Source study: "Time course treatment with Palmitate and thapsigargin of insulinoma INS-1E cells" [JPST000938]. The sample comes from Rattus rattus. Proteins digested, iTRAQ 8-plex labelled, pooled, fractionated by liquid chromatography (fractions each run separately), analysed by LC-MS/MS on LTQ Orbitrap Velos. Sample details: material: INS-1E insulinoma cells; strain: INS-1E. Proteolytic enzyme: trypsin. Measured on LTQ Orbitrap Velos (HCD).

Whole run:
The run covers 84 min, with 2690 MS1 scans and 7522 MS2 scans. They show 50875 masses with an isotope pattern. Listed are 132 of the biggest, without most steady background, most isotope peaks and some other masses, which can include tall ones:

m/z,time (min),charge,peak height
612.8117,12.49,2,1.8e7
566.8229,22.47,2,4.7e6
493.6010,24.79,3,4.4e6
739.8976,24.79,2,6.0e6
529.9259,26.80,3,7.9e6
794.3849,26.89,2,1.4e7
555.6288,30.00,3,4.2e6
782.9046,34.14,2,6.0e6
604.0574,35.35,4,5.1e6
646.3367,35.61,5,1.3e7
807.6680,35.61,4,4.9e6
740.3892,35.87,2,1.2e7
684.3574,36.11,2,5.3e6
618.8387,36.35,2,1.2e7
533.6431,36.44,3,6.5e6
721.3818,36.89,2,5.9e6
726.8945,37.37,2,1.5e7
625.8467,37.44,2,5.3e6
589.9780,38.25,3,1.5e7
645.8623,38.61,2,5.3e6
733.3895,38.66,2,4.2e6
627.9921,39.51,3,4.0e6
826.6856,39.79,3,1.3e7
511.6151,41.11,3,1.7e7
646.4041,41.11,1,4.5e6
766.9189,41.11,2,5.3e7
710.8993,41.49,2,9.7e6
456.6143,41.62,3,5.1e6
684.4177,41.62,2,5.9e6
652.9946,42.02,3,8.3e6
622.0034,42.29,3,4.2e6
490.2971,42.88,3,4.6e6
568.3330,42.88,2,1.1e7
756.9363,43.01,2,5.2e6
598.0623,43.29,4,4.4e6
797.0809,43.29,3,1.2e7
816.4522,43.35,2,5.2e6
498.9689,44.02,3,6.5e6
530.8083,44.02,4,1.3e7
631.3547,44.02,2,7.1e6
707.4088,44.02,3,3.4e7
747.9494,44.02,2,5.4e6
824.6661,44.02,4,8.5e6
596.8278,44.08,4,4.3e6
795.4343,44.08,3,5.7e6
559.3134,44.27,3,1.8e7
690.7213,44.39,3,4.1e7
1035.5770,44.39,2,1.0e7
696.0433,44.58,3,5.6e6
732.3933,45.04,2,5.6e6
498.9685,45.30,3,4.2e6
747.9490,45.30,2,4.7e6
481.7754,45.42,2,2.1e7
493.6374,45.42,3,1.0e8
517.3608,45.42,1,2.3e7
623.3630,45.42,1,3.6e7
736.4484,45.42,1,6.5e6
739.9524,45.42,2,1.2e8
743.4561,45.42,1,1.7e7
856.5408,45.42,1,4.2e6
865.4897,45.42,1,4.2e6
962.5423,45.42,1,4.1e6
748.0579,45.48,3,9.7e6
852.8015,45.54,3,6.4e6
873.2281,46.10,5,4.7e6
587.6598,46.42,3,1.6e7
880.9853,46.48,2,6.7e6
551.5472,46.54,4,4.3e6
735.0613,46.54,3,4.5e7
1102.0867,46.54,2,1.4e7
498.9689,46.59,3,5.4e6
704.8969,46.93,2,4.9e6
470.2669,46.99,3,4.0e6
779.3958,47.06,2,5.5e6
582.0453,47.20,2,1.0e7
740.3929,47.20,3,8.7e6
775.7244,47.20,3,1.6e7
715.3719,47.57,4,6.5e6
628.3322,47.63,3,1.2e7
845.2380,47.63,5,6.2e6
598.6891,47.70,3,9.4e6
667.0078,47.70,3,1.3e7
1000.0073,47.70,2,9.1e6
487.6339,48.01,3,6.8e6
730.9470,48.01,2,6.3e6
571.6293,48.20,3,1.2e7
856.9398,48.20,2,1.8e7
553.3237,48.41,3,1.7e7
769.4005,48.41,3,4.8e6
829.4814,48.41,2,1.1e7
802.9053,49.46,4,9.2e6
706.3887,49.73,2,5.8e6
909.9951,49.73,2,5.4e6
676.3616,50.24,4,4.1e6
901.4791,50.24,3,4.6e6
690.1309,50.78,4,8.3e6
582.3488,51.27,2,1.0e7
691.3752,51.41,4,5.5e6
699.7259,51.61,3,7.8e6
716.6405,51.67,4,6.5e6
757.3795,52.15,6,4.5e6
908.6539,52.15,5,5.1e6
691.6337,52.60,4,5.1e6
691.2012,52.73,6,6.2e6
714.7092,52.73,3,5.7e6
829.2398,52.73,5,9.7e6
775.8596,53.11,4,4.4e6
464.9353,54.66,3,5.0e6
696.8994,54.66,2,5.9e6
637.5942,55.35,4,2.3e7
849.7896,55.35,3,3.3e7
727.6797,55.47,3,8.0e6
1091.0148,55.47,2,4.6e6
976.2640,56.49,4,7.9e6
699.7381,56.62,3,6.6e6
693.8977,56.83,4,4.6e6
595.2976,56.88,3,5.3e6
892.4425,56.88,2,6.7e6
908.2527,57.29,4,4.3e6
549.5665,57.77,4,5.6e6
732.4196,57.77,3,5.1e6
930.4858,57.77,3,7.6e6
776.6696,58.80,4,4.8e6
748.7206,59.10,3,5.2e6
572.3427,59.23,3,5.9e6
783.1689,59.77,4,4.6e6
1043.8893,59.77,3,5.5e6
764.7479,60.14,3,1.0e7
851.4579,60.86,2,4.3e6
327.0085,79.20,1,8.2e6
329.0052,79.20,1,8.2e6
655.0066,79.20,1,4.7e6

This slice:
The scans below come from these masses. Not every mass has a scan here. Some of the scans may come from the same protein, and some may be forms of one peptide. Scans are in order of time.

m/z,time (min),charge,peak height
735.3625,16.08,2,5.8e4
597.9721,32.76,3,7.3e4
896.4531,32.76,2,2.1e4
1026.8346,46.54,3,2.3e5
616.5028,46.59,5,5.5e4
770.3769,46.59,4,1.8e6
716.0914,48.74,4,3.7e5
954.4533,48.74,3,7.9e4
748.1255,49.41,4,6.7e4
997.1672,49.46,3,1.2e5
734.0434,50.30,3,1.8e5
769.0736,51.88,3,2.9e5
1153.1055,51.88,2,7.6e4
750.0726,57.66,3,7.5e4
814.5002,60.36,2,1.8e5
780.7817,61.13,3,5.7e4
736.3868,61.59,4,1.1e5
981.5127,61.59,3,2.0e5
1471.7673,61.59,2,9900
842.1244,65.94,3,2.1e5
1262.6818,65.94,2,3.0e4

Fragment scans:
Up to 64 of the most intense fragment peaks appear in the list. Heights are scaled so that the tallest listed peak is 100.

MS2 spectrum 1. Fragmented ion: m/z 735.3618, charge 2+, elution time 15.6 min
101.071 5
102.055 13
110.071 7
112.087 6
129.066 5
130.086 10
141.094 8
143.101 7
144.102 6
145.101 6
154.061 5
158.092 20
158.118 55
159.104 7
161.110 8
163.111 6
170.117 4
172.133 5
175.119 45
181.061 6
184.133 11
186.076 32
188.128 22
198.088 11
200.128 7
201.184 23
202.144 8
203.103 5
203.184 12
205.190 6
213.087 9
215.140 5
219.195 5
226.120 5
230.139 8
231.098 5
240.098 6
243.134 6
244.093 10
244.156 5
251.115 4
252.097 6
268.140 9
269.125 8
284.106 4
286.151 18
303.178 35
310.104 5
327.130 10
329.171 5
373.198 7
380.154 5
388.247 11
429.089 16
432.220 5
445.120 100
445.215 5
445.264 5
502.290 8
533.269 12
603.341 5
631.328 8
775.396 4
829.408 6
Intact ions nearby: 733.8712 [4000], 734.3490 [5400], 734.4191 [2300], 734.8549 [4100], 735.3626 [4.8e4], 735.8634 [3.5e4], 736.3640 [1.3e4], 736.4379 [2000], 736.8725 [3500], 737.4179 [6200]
Ions assigned:
175.119	y1
303.178	y2
432.220	y3
533.269	y4
775.396	y6
158.092	y1-NH3
286.151	y2-NH3
502.290	b2-CH4SO
631.328	b3-CH4SO
101.071	imm(Q)
102.055	imm(E)
112.087	imm(R-NH3)
Leading candidate: (+304.21)-M(+15.99)NELETEQR
Confidence in the match: 99%

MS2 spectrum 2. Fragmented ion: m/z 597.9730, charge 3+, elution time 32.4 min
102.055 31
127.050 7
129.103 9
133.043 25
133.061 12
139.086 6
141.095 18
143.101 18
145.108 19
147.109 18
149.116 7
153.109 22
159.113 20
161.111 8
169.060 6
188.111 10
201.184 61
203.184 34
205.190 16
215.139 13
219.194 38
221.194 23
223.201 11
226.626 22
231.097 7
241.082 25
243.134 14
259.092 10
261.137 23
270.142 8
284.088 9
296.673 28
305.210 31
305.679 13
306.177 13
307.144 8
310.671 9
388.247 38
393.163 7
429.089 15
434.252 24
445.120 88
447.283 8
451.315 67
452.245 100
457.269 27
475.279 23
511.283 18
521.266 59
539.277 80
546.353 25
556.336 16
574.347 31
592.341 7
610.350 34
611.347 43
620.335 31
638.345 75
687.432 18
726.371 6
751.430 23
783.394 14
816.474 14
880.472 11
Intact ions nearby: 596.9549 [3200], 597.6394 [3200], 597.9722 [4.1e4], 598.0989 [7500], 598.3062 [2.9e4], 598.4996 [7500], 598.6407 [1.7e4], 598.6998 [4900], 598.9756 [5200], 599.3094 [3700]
Ions assigned:
451.315	y1
611.347	y2
306.177	y2++
726.371	y3
783.394	y4
452.245	b1
539.277	b2
638.345	b3
751.430	b4
880.472	b5
475.279	b2-CH4SO
521.266	b2-H2O
574.347	b3-CH4SO
620.335	b3-H2O
687.432	b4-CH4SO
816.474	b5-CH4SO
511.283	a2
610.350	a3
102.055	imm(E)
133.043	imm(C(cam))
305.210	intact tag
Leading candidate: (+304.21)-M(+15.99)SVIEEGDC(+57.02)K(+304.21)
Confidence in the match: 99%

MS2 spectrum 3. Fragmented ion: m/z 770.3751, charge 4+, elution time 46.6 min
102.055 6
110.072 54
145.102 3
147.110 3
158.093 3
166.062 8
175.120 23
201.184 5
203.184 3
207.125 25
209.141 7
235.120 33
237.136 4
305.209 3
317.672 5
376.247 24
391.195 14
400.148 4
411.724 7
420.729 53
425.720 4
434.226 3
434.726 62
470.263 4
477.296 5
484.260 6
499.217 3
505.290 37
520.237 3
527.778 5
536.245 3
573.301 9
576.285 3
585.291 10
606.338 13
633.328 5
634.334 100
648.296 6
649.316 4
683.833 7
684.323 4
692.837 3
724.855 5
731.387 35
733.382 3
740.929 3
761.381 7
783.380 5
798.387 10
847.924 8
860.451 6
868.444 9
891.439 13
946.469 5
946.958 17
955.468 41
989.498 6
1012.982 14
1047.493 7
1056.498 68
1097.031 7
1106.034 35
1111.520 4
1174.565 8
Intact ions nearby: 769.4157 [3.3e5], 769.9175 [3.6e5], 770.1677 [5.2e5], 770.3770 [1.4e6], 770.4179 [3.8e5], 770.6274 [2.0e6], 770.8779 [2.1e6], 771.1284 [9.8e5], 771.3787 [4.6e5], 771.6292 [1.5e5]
Ions assigned:
175.120	y1
391.195	y3
520.237	y4
648.296	y5
761.381	y6
860.451	y7
989.498	y8
573.301	y9++
724.855	y12++
798.387	y13++
847.924	y14++
891.439	y15++
955.468	y16++
1012.982	y17++
1056.498	y18++
1106.034	y19++
1174.565	y20++
783.380	y20+++
376.247	b1
505.290	b2
634.334	b3
731.387	b4
868.444	b5
434.726	b5++
484.260	b6++
527.778	b7++
585.291	b8++
649.316	b9++
692.837	b10++
158.093	y1-NH3
946.469	y16-H2O++
946.958	y16-NH3++
1047.493	y18-H2O++
1097.031	y19-H2O++
425.720	b5-H2O++
576.285	b8-H2O++
683.833	b10-H2O++
684.323	b10-NH3++
477.296	a2
606.338	a3
207.125	internal-PH-CO
209.141	internal-HV-CO
235.120	internal-PH
237.136	internal-HV
470.263	internal-EVLQ
536.245	internal-PHVSD
102.055	imm(E)
110.072	imm(H)
305.209	intact tag
Leading candidate: (+304.21)-AEEPHVSDQSVFSSEREVLQESER
Confidence in the match: 99%

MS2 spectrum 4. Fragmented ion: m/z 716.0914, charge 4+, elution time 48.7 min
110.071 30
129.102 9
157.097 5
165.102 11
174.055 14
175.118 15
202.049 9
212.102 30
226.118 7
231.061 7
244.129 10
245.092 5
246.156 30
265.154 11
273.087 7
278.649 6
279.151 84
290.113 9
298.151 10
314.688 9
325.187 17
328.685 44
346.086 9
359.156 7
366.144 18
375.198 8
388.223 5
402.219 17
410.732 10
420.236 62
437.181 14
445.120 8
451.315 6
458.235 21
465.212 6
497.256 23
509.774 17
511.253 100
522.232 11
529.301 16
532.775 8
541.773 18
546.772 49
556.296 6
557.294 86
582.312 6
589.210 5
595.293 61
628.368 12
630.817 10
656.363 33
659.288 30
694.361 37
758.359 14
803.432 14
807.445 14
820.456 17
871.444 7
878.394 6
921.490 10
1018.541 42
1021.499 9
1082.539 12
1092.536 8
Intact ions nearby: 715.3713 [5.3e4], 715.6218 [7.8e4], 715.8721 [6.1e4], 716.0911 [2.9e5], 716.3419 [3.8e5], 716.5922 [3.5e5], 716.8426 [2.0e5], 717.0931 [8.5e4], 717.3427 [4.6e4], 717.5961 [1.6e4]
Ions assigned:
175.118	y1
246.156	y2
375.198	y3
522.232	y4
659.288	y5
758.359	y6
871.444	y7
1082.539	y9
541.773	y9++
420.236	b1
557.294	b2
279.151	b2++
656.363	b3
328.685	b3++
803.432	b4
402.219	b4++
1021.499	b5
511.253	b5++
1092.536	b6
546.772	b6++
458.235	y4-CH4SO
595.293	y5-CH4SO
694.361	y6-CH4SO
807.445	y7-CH4SO
921.490	y8-CH4SO
1018.541	y9-CH4SO
509.774	y9-CH4SO++
630.817	b8-H2O++
529.301	a2
628.368	a3
129.102	internal-GV-CO
157.097	internal-GV
212.102	internal-PN
226.118	internal-VSG-H2O
231.061	internal-DD
244.129	internal-VSG
290.113	internal-W(+31.99)A
325.187	internal-PNL
346.086	internal-DDD
359.156	internal-SGVD
366.144	internal-FW(+31.99)
437.181	internal-FW(+31.99)A
465.212	internal-VFW(+31.99)
497.256	internal-LVHM(+15.99)
110.071	imm(H)
Leading candidate: (+304.21)-DHVFW(+31.99)AVSGVDDDPNLVHM(+15.99)EAR
Confidence in the match: 90%

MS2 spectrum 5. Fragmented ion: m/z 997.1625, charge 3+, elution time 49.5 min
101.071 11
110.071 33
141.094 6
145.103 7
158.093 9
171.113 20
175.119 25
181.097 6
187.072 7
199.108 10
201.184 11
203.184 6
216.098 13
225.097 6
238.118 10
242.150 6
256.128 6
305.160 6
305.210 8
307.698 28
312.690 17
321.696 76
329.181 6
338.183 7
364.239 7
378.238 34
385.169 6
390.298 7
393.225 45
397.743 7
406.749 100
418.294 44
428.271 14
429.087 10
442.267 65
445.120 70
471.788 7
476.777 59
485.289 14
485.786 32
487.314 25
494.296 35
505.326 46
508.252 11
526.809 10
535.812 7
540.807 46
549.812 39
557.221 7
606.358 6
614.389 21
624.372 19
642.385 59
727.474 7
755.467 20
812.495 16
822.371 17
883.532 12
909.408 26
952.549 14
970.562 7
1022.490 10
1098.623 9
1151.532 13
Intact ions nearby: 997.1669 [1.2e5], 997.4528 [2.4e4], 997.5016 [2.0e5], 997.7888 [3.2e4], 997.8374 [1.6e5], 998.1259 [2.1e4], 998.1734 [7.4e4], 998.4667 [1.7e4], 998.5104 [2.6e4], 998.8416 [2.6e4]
Ions assigned:
175.119	y1
393.225	y3
508.252	y4
822.371	y7
909.408	y8
1022.490	y9
1151.532	y10
418.294	b1
505.326	b2
642.385	b3
321.696	b3++
755.467	b4
378.238	b4++
812.495	b5
406.749	b5++
883.532	b6
442.267	b6++
970.562	b7
485.786	b7++
1098.623	b8
549.812	b8++
606.358	b9++
158.093	y1-NH3
305.160	y2-NH3
487.314	b2-H2O
624.372	b3-H2O
312.690	b3-H2O++
397.743	b5-H2O++
952.549	b7-H2O
476.777	b7-H2O++
540.807	b8-H2O++
390.298	a1
614.389	a3
727.474	a4
171.113	internal-LG
181.097	internal-PT-H2O
187.072	internal-GE
199.108	internal-PT
216.098	internal-SQ
225.097	internal-SH
238.118	internal-PTG-H2O
242.150	internal-QL
256.128	internal-PTG
329.181	internal-SQL
338.183	internal-SHL
385.169	internal-PTGE
557.221	internal-PTGEGD
101.071	imm(Q)
110.071	imm(H)
305.210	intact tag
Leading candidate: (+304.21)-LSHLGASQLAPTGEGDELSGQEDAFR
Confidence in the match: 99%

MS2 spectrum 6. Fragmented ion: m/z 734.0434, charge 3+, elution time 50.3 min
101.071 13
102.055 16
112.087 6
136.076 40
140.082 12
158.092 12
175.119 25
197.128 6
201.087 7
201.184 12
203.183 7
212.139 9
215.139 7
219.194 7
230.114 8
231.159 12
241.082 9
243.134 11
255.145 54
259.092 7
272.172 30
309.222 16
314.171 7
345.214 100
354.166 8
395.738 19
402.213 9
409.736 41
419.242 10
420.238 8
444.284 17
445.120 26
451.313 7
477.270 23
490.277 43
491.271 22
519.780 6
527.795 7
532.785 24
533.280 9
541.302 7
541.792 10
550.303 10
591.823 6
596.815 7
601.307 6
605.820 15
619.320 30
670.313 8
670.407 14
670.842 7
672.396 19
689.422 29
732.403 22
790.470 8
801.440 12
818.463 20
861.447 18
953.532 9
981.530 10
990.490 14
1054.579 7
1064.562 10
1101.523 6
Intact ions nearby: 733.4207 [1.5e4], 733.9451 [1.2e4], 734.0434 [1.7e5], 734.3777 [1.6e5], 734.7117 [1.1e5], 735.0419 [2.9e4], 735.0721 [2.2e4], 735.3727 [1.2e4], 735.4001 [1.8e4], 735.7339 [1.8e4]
Ions assigned:
175.119	y1
272.172	y2
419.242	y3
490.277	y4
619.320	y5
732.403	y6
861.447	y7
990.490	y8
231.159	b1++
689.422	b3
345.214	b3++
818.463	b4
409.736	b4++
981.530	b5
491.271	b5++
541.792	b6++
605.820	b7++
158.092	y1-NH3
255.145	y2-NH3
402.213	y3-NH3
601.307	y5-H2O
1101.523	y9-NH3
672.396	b3-NH3
801.440	b4-NH3
1064.562	b6-H2O
532.785	b6-H2O++
533.280	b6-NH3++
596.815	b7-H2O++
790.470	a4
953.532	a5
201.087	internal-EA
215.139	internal-EI-CO
230.114	internal-TQ
241.082	internal-EE-H2O
243.134	internal-EI
259.092	internal-EE
314.171	internal-IEA
101.071	imm(Q)
102.055	imm(E)
112.087	imm(R-NH3)
136.076	imm(Y)
Leading candidate: (+304.21)-RLDEYTQEEIEAFPR
Confidence in the match: 99%

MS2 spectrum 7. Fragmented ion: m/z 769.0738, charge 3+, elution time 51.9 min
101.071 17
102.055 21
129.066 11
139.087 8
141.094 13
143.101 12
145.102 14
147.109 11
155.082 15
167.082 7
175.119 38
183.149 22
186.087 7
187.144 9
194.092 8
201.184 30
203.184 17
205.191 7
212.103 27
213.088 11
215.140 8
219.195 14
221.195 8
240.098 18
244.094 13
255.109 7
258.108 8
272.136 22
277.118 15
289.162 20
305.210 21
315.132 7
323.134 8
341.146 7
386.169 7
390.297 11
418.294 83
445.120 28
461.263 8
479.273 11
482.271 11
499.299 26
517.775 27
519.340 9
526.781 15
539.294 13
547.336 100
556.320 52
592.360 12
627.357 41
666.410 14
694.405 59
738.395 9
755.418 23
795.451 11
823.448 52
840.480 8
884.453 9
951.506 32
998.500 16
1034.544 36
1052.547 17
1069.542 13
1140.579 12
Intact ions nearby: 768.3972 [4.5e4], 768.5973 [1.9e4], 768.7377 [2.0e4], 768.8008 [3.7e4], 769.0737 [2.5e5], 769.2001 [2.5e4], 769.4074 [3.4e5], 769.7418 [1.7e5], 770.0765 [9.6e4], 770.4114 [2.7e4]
Ions assigned:
175.119	y1
289.162	y2
499.299	y4
556.320	y5
627.357	y6
755.418	y7
884.453	y8
998.500	y9
1069.542	y10
1140.579	y11
418.294	b1
547.336	b2
694.405	b3
823.448	b4
951.506	b5
1052.547	b6
272.136	y2-NH3
482.271	y4-NH3
539.294	y5-NH3
738.395	y7-NH3
1034.544	b6-H2O
390.297	a1
519.340	a2
666.410	a3
795.451	a4
129.066	internal-AG
155.082	internal-GP
186.087	internal-AN
187.144	internal-TL-CO
215.140	internal-TL
240.098	internal-EQ-H2O
244.094	internal-NE
258.108	internal-EQ
277.118	internal-EF
315.132	internal-ANE
386.169	internal-AANE
101.071	imm(Q)
102.055	imm(E)
305.210	intact tag
Leading candidate: (+304.21)-IEFEQTLAANEQAGPINR
Confidence in the match: 99%

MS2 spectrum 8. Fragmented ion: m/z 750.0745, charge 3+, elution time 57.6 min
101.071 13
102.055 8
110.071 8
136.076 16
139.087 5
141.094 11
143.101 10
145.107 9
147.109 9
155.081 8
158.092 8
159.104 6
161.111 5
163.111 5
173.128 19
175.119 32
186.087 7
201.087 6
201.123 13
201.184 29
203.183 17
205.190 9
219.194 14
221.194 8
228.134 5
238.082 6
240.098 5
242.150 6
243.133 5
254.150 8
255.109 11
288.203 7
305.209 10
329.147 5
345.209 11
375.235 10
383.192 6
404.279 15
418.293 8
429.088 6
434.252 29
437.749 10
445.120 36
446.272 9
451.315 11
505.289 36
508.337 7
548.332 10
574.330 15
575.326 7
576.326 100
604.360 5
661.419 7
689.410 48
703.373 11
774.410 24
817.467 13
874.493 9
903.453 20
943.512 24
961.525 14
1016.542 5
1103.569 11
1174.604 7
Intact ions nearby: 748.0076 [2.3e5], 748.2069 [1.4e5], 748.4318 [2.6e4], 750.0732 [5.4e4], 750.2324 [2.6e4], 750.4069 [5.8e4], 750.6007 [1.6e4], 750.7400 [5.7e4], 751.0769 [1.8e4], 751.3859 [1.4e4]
Ions assigned:
175.119	y1
288.203	y2
375.235	y3
446.272	y4
574.330	y5
703.373	y6
774.410	y7
903.453	y8
1016.542	y9
1103.569	y10
1174.604	y11
434.252	b1
505.289	b2
576.326	b3
689.410	b4
817.467	b5
874.493	b6
961.525	b7
158.092	y1-NH3
943.512	b7-H2O
548.332	a3
661.419	a4
173.128	internal-SL-CO
186.087	internal-QG
201.087	internal-EA
201.123	internal-SL
242.150	internal-IQ
243.133	internal-LE
329.147	internal-AEQ
101.071	imm(Q)
102.055	imm(E)
305.209	intact tag
575.326	y5 isotope
Leading candidate: (+304.21)-EAAIQGSLASLEAEQASIR
Confidence in the match: 99%

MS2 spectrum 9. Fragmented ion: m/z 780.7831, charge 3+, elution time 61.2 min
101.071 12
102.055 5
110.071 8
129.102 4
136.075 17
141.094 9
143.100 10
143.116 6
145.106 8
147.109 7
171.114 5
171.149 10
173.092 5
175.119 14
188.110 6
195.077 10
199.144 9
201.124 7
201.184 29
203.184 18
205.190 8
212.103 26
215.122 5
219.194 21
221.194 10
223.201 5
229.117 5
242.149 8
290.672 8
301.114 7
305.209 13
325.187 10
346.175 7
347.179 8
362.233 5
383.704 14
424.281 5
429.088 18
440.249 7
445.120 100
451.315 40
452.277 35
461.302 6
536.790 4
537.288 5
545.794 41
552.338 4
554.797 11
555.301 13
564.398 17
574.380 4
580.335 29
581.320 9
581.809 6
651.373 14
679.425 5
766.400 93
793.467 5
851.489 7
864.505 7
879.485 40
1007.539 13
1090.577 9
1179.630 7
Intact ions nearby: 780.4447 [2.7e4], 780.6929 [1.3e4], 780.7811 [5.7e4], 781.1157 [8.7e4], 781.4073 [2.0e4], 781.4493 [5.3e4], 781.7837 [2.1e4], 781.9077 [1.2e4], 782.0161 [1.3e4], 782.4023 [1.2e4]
Ions assigned:
451.315	y1
564.398	y2
679.425	y3
793.467	y4
864.505	y5
452.277	b1
580.335	b2
651.373	b3
766.400	b4
879.485	b5
1007.539	b6
1179.630	b8
1090.577	b7-H2O
424.281	a1
552.338	a2
851.489	a5
301.114	internal-AND
101.071	imm(Q)
305.209	intact tag
Leading candidate: (+304.21)-FQADLQTAVVVANDIK(+304.21)
Confidence in the match: 99%

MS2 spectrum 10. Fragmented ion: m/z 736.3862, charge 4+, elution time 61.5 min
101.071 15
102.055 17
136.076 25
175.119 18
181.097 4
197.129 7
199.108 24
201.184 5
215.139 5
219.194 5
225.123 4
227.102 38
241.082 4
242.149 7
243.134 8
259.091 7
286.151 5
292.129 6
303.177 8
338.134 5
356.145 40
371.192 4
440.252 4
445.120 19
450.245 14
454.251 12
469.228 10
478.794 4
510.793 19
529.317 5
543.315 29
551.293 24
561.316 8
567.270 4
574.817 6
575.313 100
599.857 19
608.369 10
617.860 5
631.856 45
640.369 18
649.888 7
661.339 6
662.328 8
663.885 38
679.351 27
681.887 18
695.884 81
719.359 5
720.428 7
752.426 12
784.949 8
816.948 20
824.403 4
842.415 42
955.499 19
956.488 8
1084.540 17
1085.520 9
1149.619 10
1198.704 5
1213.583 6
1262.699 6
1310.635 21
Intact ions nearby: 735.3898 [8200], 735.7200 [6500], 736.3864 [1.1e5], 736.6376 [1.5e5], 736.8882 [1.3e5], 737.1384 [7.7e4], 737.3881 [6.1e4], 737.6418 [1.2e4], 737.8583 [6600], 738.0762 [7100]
Ions assigned:
175.119	y1
303.177	y2
450.245	y3
551.293	y4
679.351	y5
842.415	y6
955.499	y7
1084.540	y8
1213.583	y9
1310.635	y10
567.270	b2
454.251	b5++
510.793	b6++
1149.619	b7
575.313	b7++
1262.699	b8
631.856	b8++
695.884	b9++
752.426	b10++
816.948	b11++
286.151	y2-NH3
661.339	y5-H2O
662.328	y5-NH3
824.403	y6-H2O
1198.704	b8-CH4SO
199.108	internal-EP-CO
215.139	internal-LE-CO
225.123	internal-LE-H2O
227.102	internal-EP
241.082	internal-EE-H2O
242.149	internal-LQ
243.134	internal-LE
259.091	internal-EE
292.129	internal-YQ
338.134	internal-EPE-H2O
356.145	internal-EPE
371.192	internal-ELQ
469.228	internal-LEPE
101.071	imm(Q)
102.055	imm(E)
136.076	imm(Y)
956.488	y7 isotope
Leading candidate: (+304.21)-M(+15.99)DRALLELQLEPEELYQTFQR
Confidence in the match: 99%

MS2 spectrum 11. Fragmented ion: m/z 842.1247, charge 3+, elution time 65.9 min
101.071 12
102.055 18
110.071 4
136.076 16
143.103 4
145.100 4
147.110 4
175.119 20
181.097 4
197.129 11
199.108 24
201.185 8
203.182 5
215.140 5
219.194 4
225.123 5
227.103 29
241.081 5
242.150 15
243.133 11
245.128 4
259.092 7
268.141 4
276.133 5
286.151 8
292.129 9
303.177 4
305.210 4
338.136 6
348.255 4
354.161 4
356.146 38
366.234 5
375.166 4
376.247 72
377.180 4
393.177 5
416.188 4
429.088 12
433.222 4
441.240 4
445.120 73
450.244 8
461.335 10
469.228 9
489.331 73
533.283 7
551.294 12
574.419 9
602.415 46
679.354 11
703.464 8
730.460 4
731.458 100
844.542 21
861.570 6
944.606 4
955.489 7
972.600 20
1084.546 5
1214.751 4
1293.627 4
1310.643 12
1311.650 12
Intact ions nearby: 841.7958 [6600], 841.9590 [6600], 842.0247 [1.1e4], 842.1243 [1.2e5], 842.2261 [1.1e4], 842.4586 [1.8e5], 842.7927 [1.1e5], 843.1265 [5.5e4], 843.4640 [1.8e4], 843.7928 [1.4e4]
Compared with scan 10, this peptide measures about 418.16 Da lighter. The peaks in common include that scan's y1, y2, y3, y4, y5, y7, y8 and y10. Moved by the same mass: scan 10's b7 to 731.458 (b4 here), b8 to 844.542 (b5 here).
Ions assigned:
175.119	y1
303.177	y2
450.244	y3
551.294	y4
679.354	y5
955.489	y7
1084.546	y8
1310.643	y10
376.247	b1
489.331	b2
602.415	b3
731.458	b4
844.542	b5
972.600	b6
286.151	y2-NH3
433.222	y3-NH3
533.283	y4-H2O
1293.627	y10-NH3
348.255	a1
461.335	a2
574.419	a3
703.464	a4
944.606	a6
199.108	internal-EP-CO
215.140	internal-LE-CO
225.123	internal-LE-H2O
227.103	internal-EP
241.081	internal-EE-H2O
242.150	internal-LQ
243.133	internal-LE
259.092	internal-EE
276.133	internal-FQ
292.129	internal-YQ
338.136	internal-EPE-H2O
356.146	internal-EPE
375.166	internal-YQT-H2O
377.180	internal-QTF
393.177	internal-YQT
469.228	internal-LEPE
101.071	imm(Q)
102.055	imm(E)
136.076	imm(Y)
305.210	intact tag
1311.650	y10 isotope
Leading candidate: (+304.21)-ALLELQLEPEELYQTFQR
Confidence in the match: 99%

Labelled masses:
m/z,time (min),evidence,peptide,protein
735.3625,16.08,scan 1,(+304.21)-M(+15.99)NELETEQR,Hook1
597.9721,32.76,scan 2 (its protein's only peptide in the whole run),(+304.21)-M(+15.99)SVIEEGDC(+57.02)K(+304.21),Pygb (rests on one peptide)
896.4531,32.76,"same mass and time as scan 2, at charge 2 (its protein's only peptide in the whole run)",(+304.21)-M(+15.99)SVIEEGDC(+57.02)K(+304.21),Pygb (rests on one peptide)
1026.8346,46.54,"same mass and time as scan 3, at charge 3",(+304.21)-AEEPHVSDQSVFSSEREVLQESER,Tmpo
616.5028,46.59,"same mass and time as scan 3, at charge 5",(+304.21)-AEEPHVSDQSVFSSEREVLQESER,Tmpo
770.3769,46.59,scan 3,(+304.21)-AEEPHVSDQSVFSSEREVLQESER,Tmpo
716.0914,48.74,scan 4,(+304.21)-DHVFW(+31.99)AVSGVDDDPNLVHM(+15.99)EAR,Sorcs2
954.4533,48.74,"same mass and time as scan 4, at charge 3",(+304.21)-DHVFW(+31.99)AVSGVDDDPNLVHM(+15.99)EAR,Sorcs2
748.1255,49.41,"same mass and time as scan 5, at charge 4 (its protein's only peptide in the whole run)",(+304.21)-LSHLGASQLAPTGEGDELSGQEDAFR,Nos2 (rests on one peptide)
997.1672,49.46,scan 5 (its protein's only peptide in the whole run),(+304.21)-LSHLGASQLAPTGEGDELSGQEDAFR,Nos2 (rests on one peptide)
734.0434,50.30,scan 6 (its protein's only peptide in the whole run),(+304.21)-RLDEYTQEEIEAFPR,Mrpl13 (rests on one peptide)
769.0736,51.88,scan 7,(+304.21)-IEFEQTLAANEQAGPINR,a variant or close relative of Rnf40
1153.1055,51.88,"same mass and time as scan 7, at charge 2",(+304.21)-IEFEQTLAANEQAGPINR,a variant or close relative of Rnf40
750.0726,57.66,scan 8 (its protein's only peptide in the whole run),(+304.21)-EAAIQGSLASLEAEQASIR,Fyco1 (rests on one peptide)
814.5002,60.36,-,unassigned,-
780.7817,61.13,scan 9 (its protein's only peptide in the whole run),(+304.21)-FQADLQTAVVVANDIK(+304.21),Specc1 (rests on one peptide)
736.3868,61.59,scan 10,(+304.21)-M(+15.99)DRALLELQLEPEELYQTFQR,Eef2
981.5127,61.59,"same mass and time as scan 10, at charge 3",(+304.21)-M(+15.99)DRALLELQLEPEELYQTFQR,Eef2
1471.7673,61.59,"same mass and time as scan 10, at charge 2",(+304.21)-M(+15.99)DRALLELQLEPEELYQTFQR,Eef2
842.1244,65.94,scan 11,(+304.21)-ALLELQLEPEELYQTFQR,Eef2
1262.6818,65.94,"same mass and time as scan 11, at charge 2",(+304.21)-ALLELQLEPEELYQTFQR,Eef2

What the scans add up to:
- Scans 10 and 11: 2 peptides of Elongation factor 2 (Eef2, P05197, Rattus norvegicus). These scans cover residues 160-180 of its 858 residues.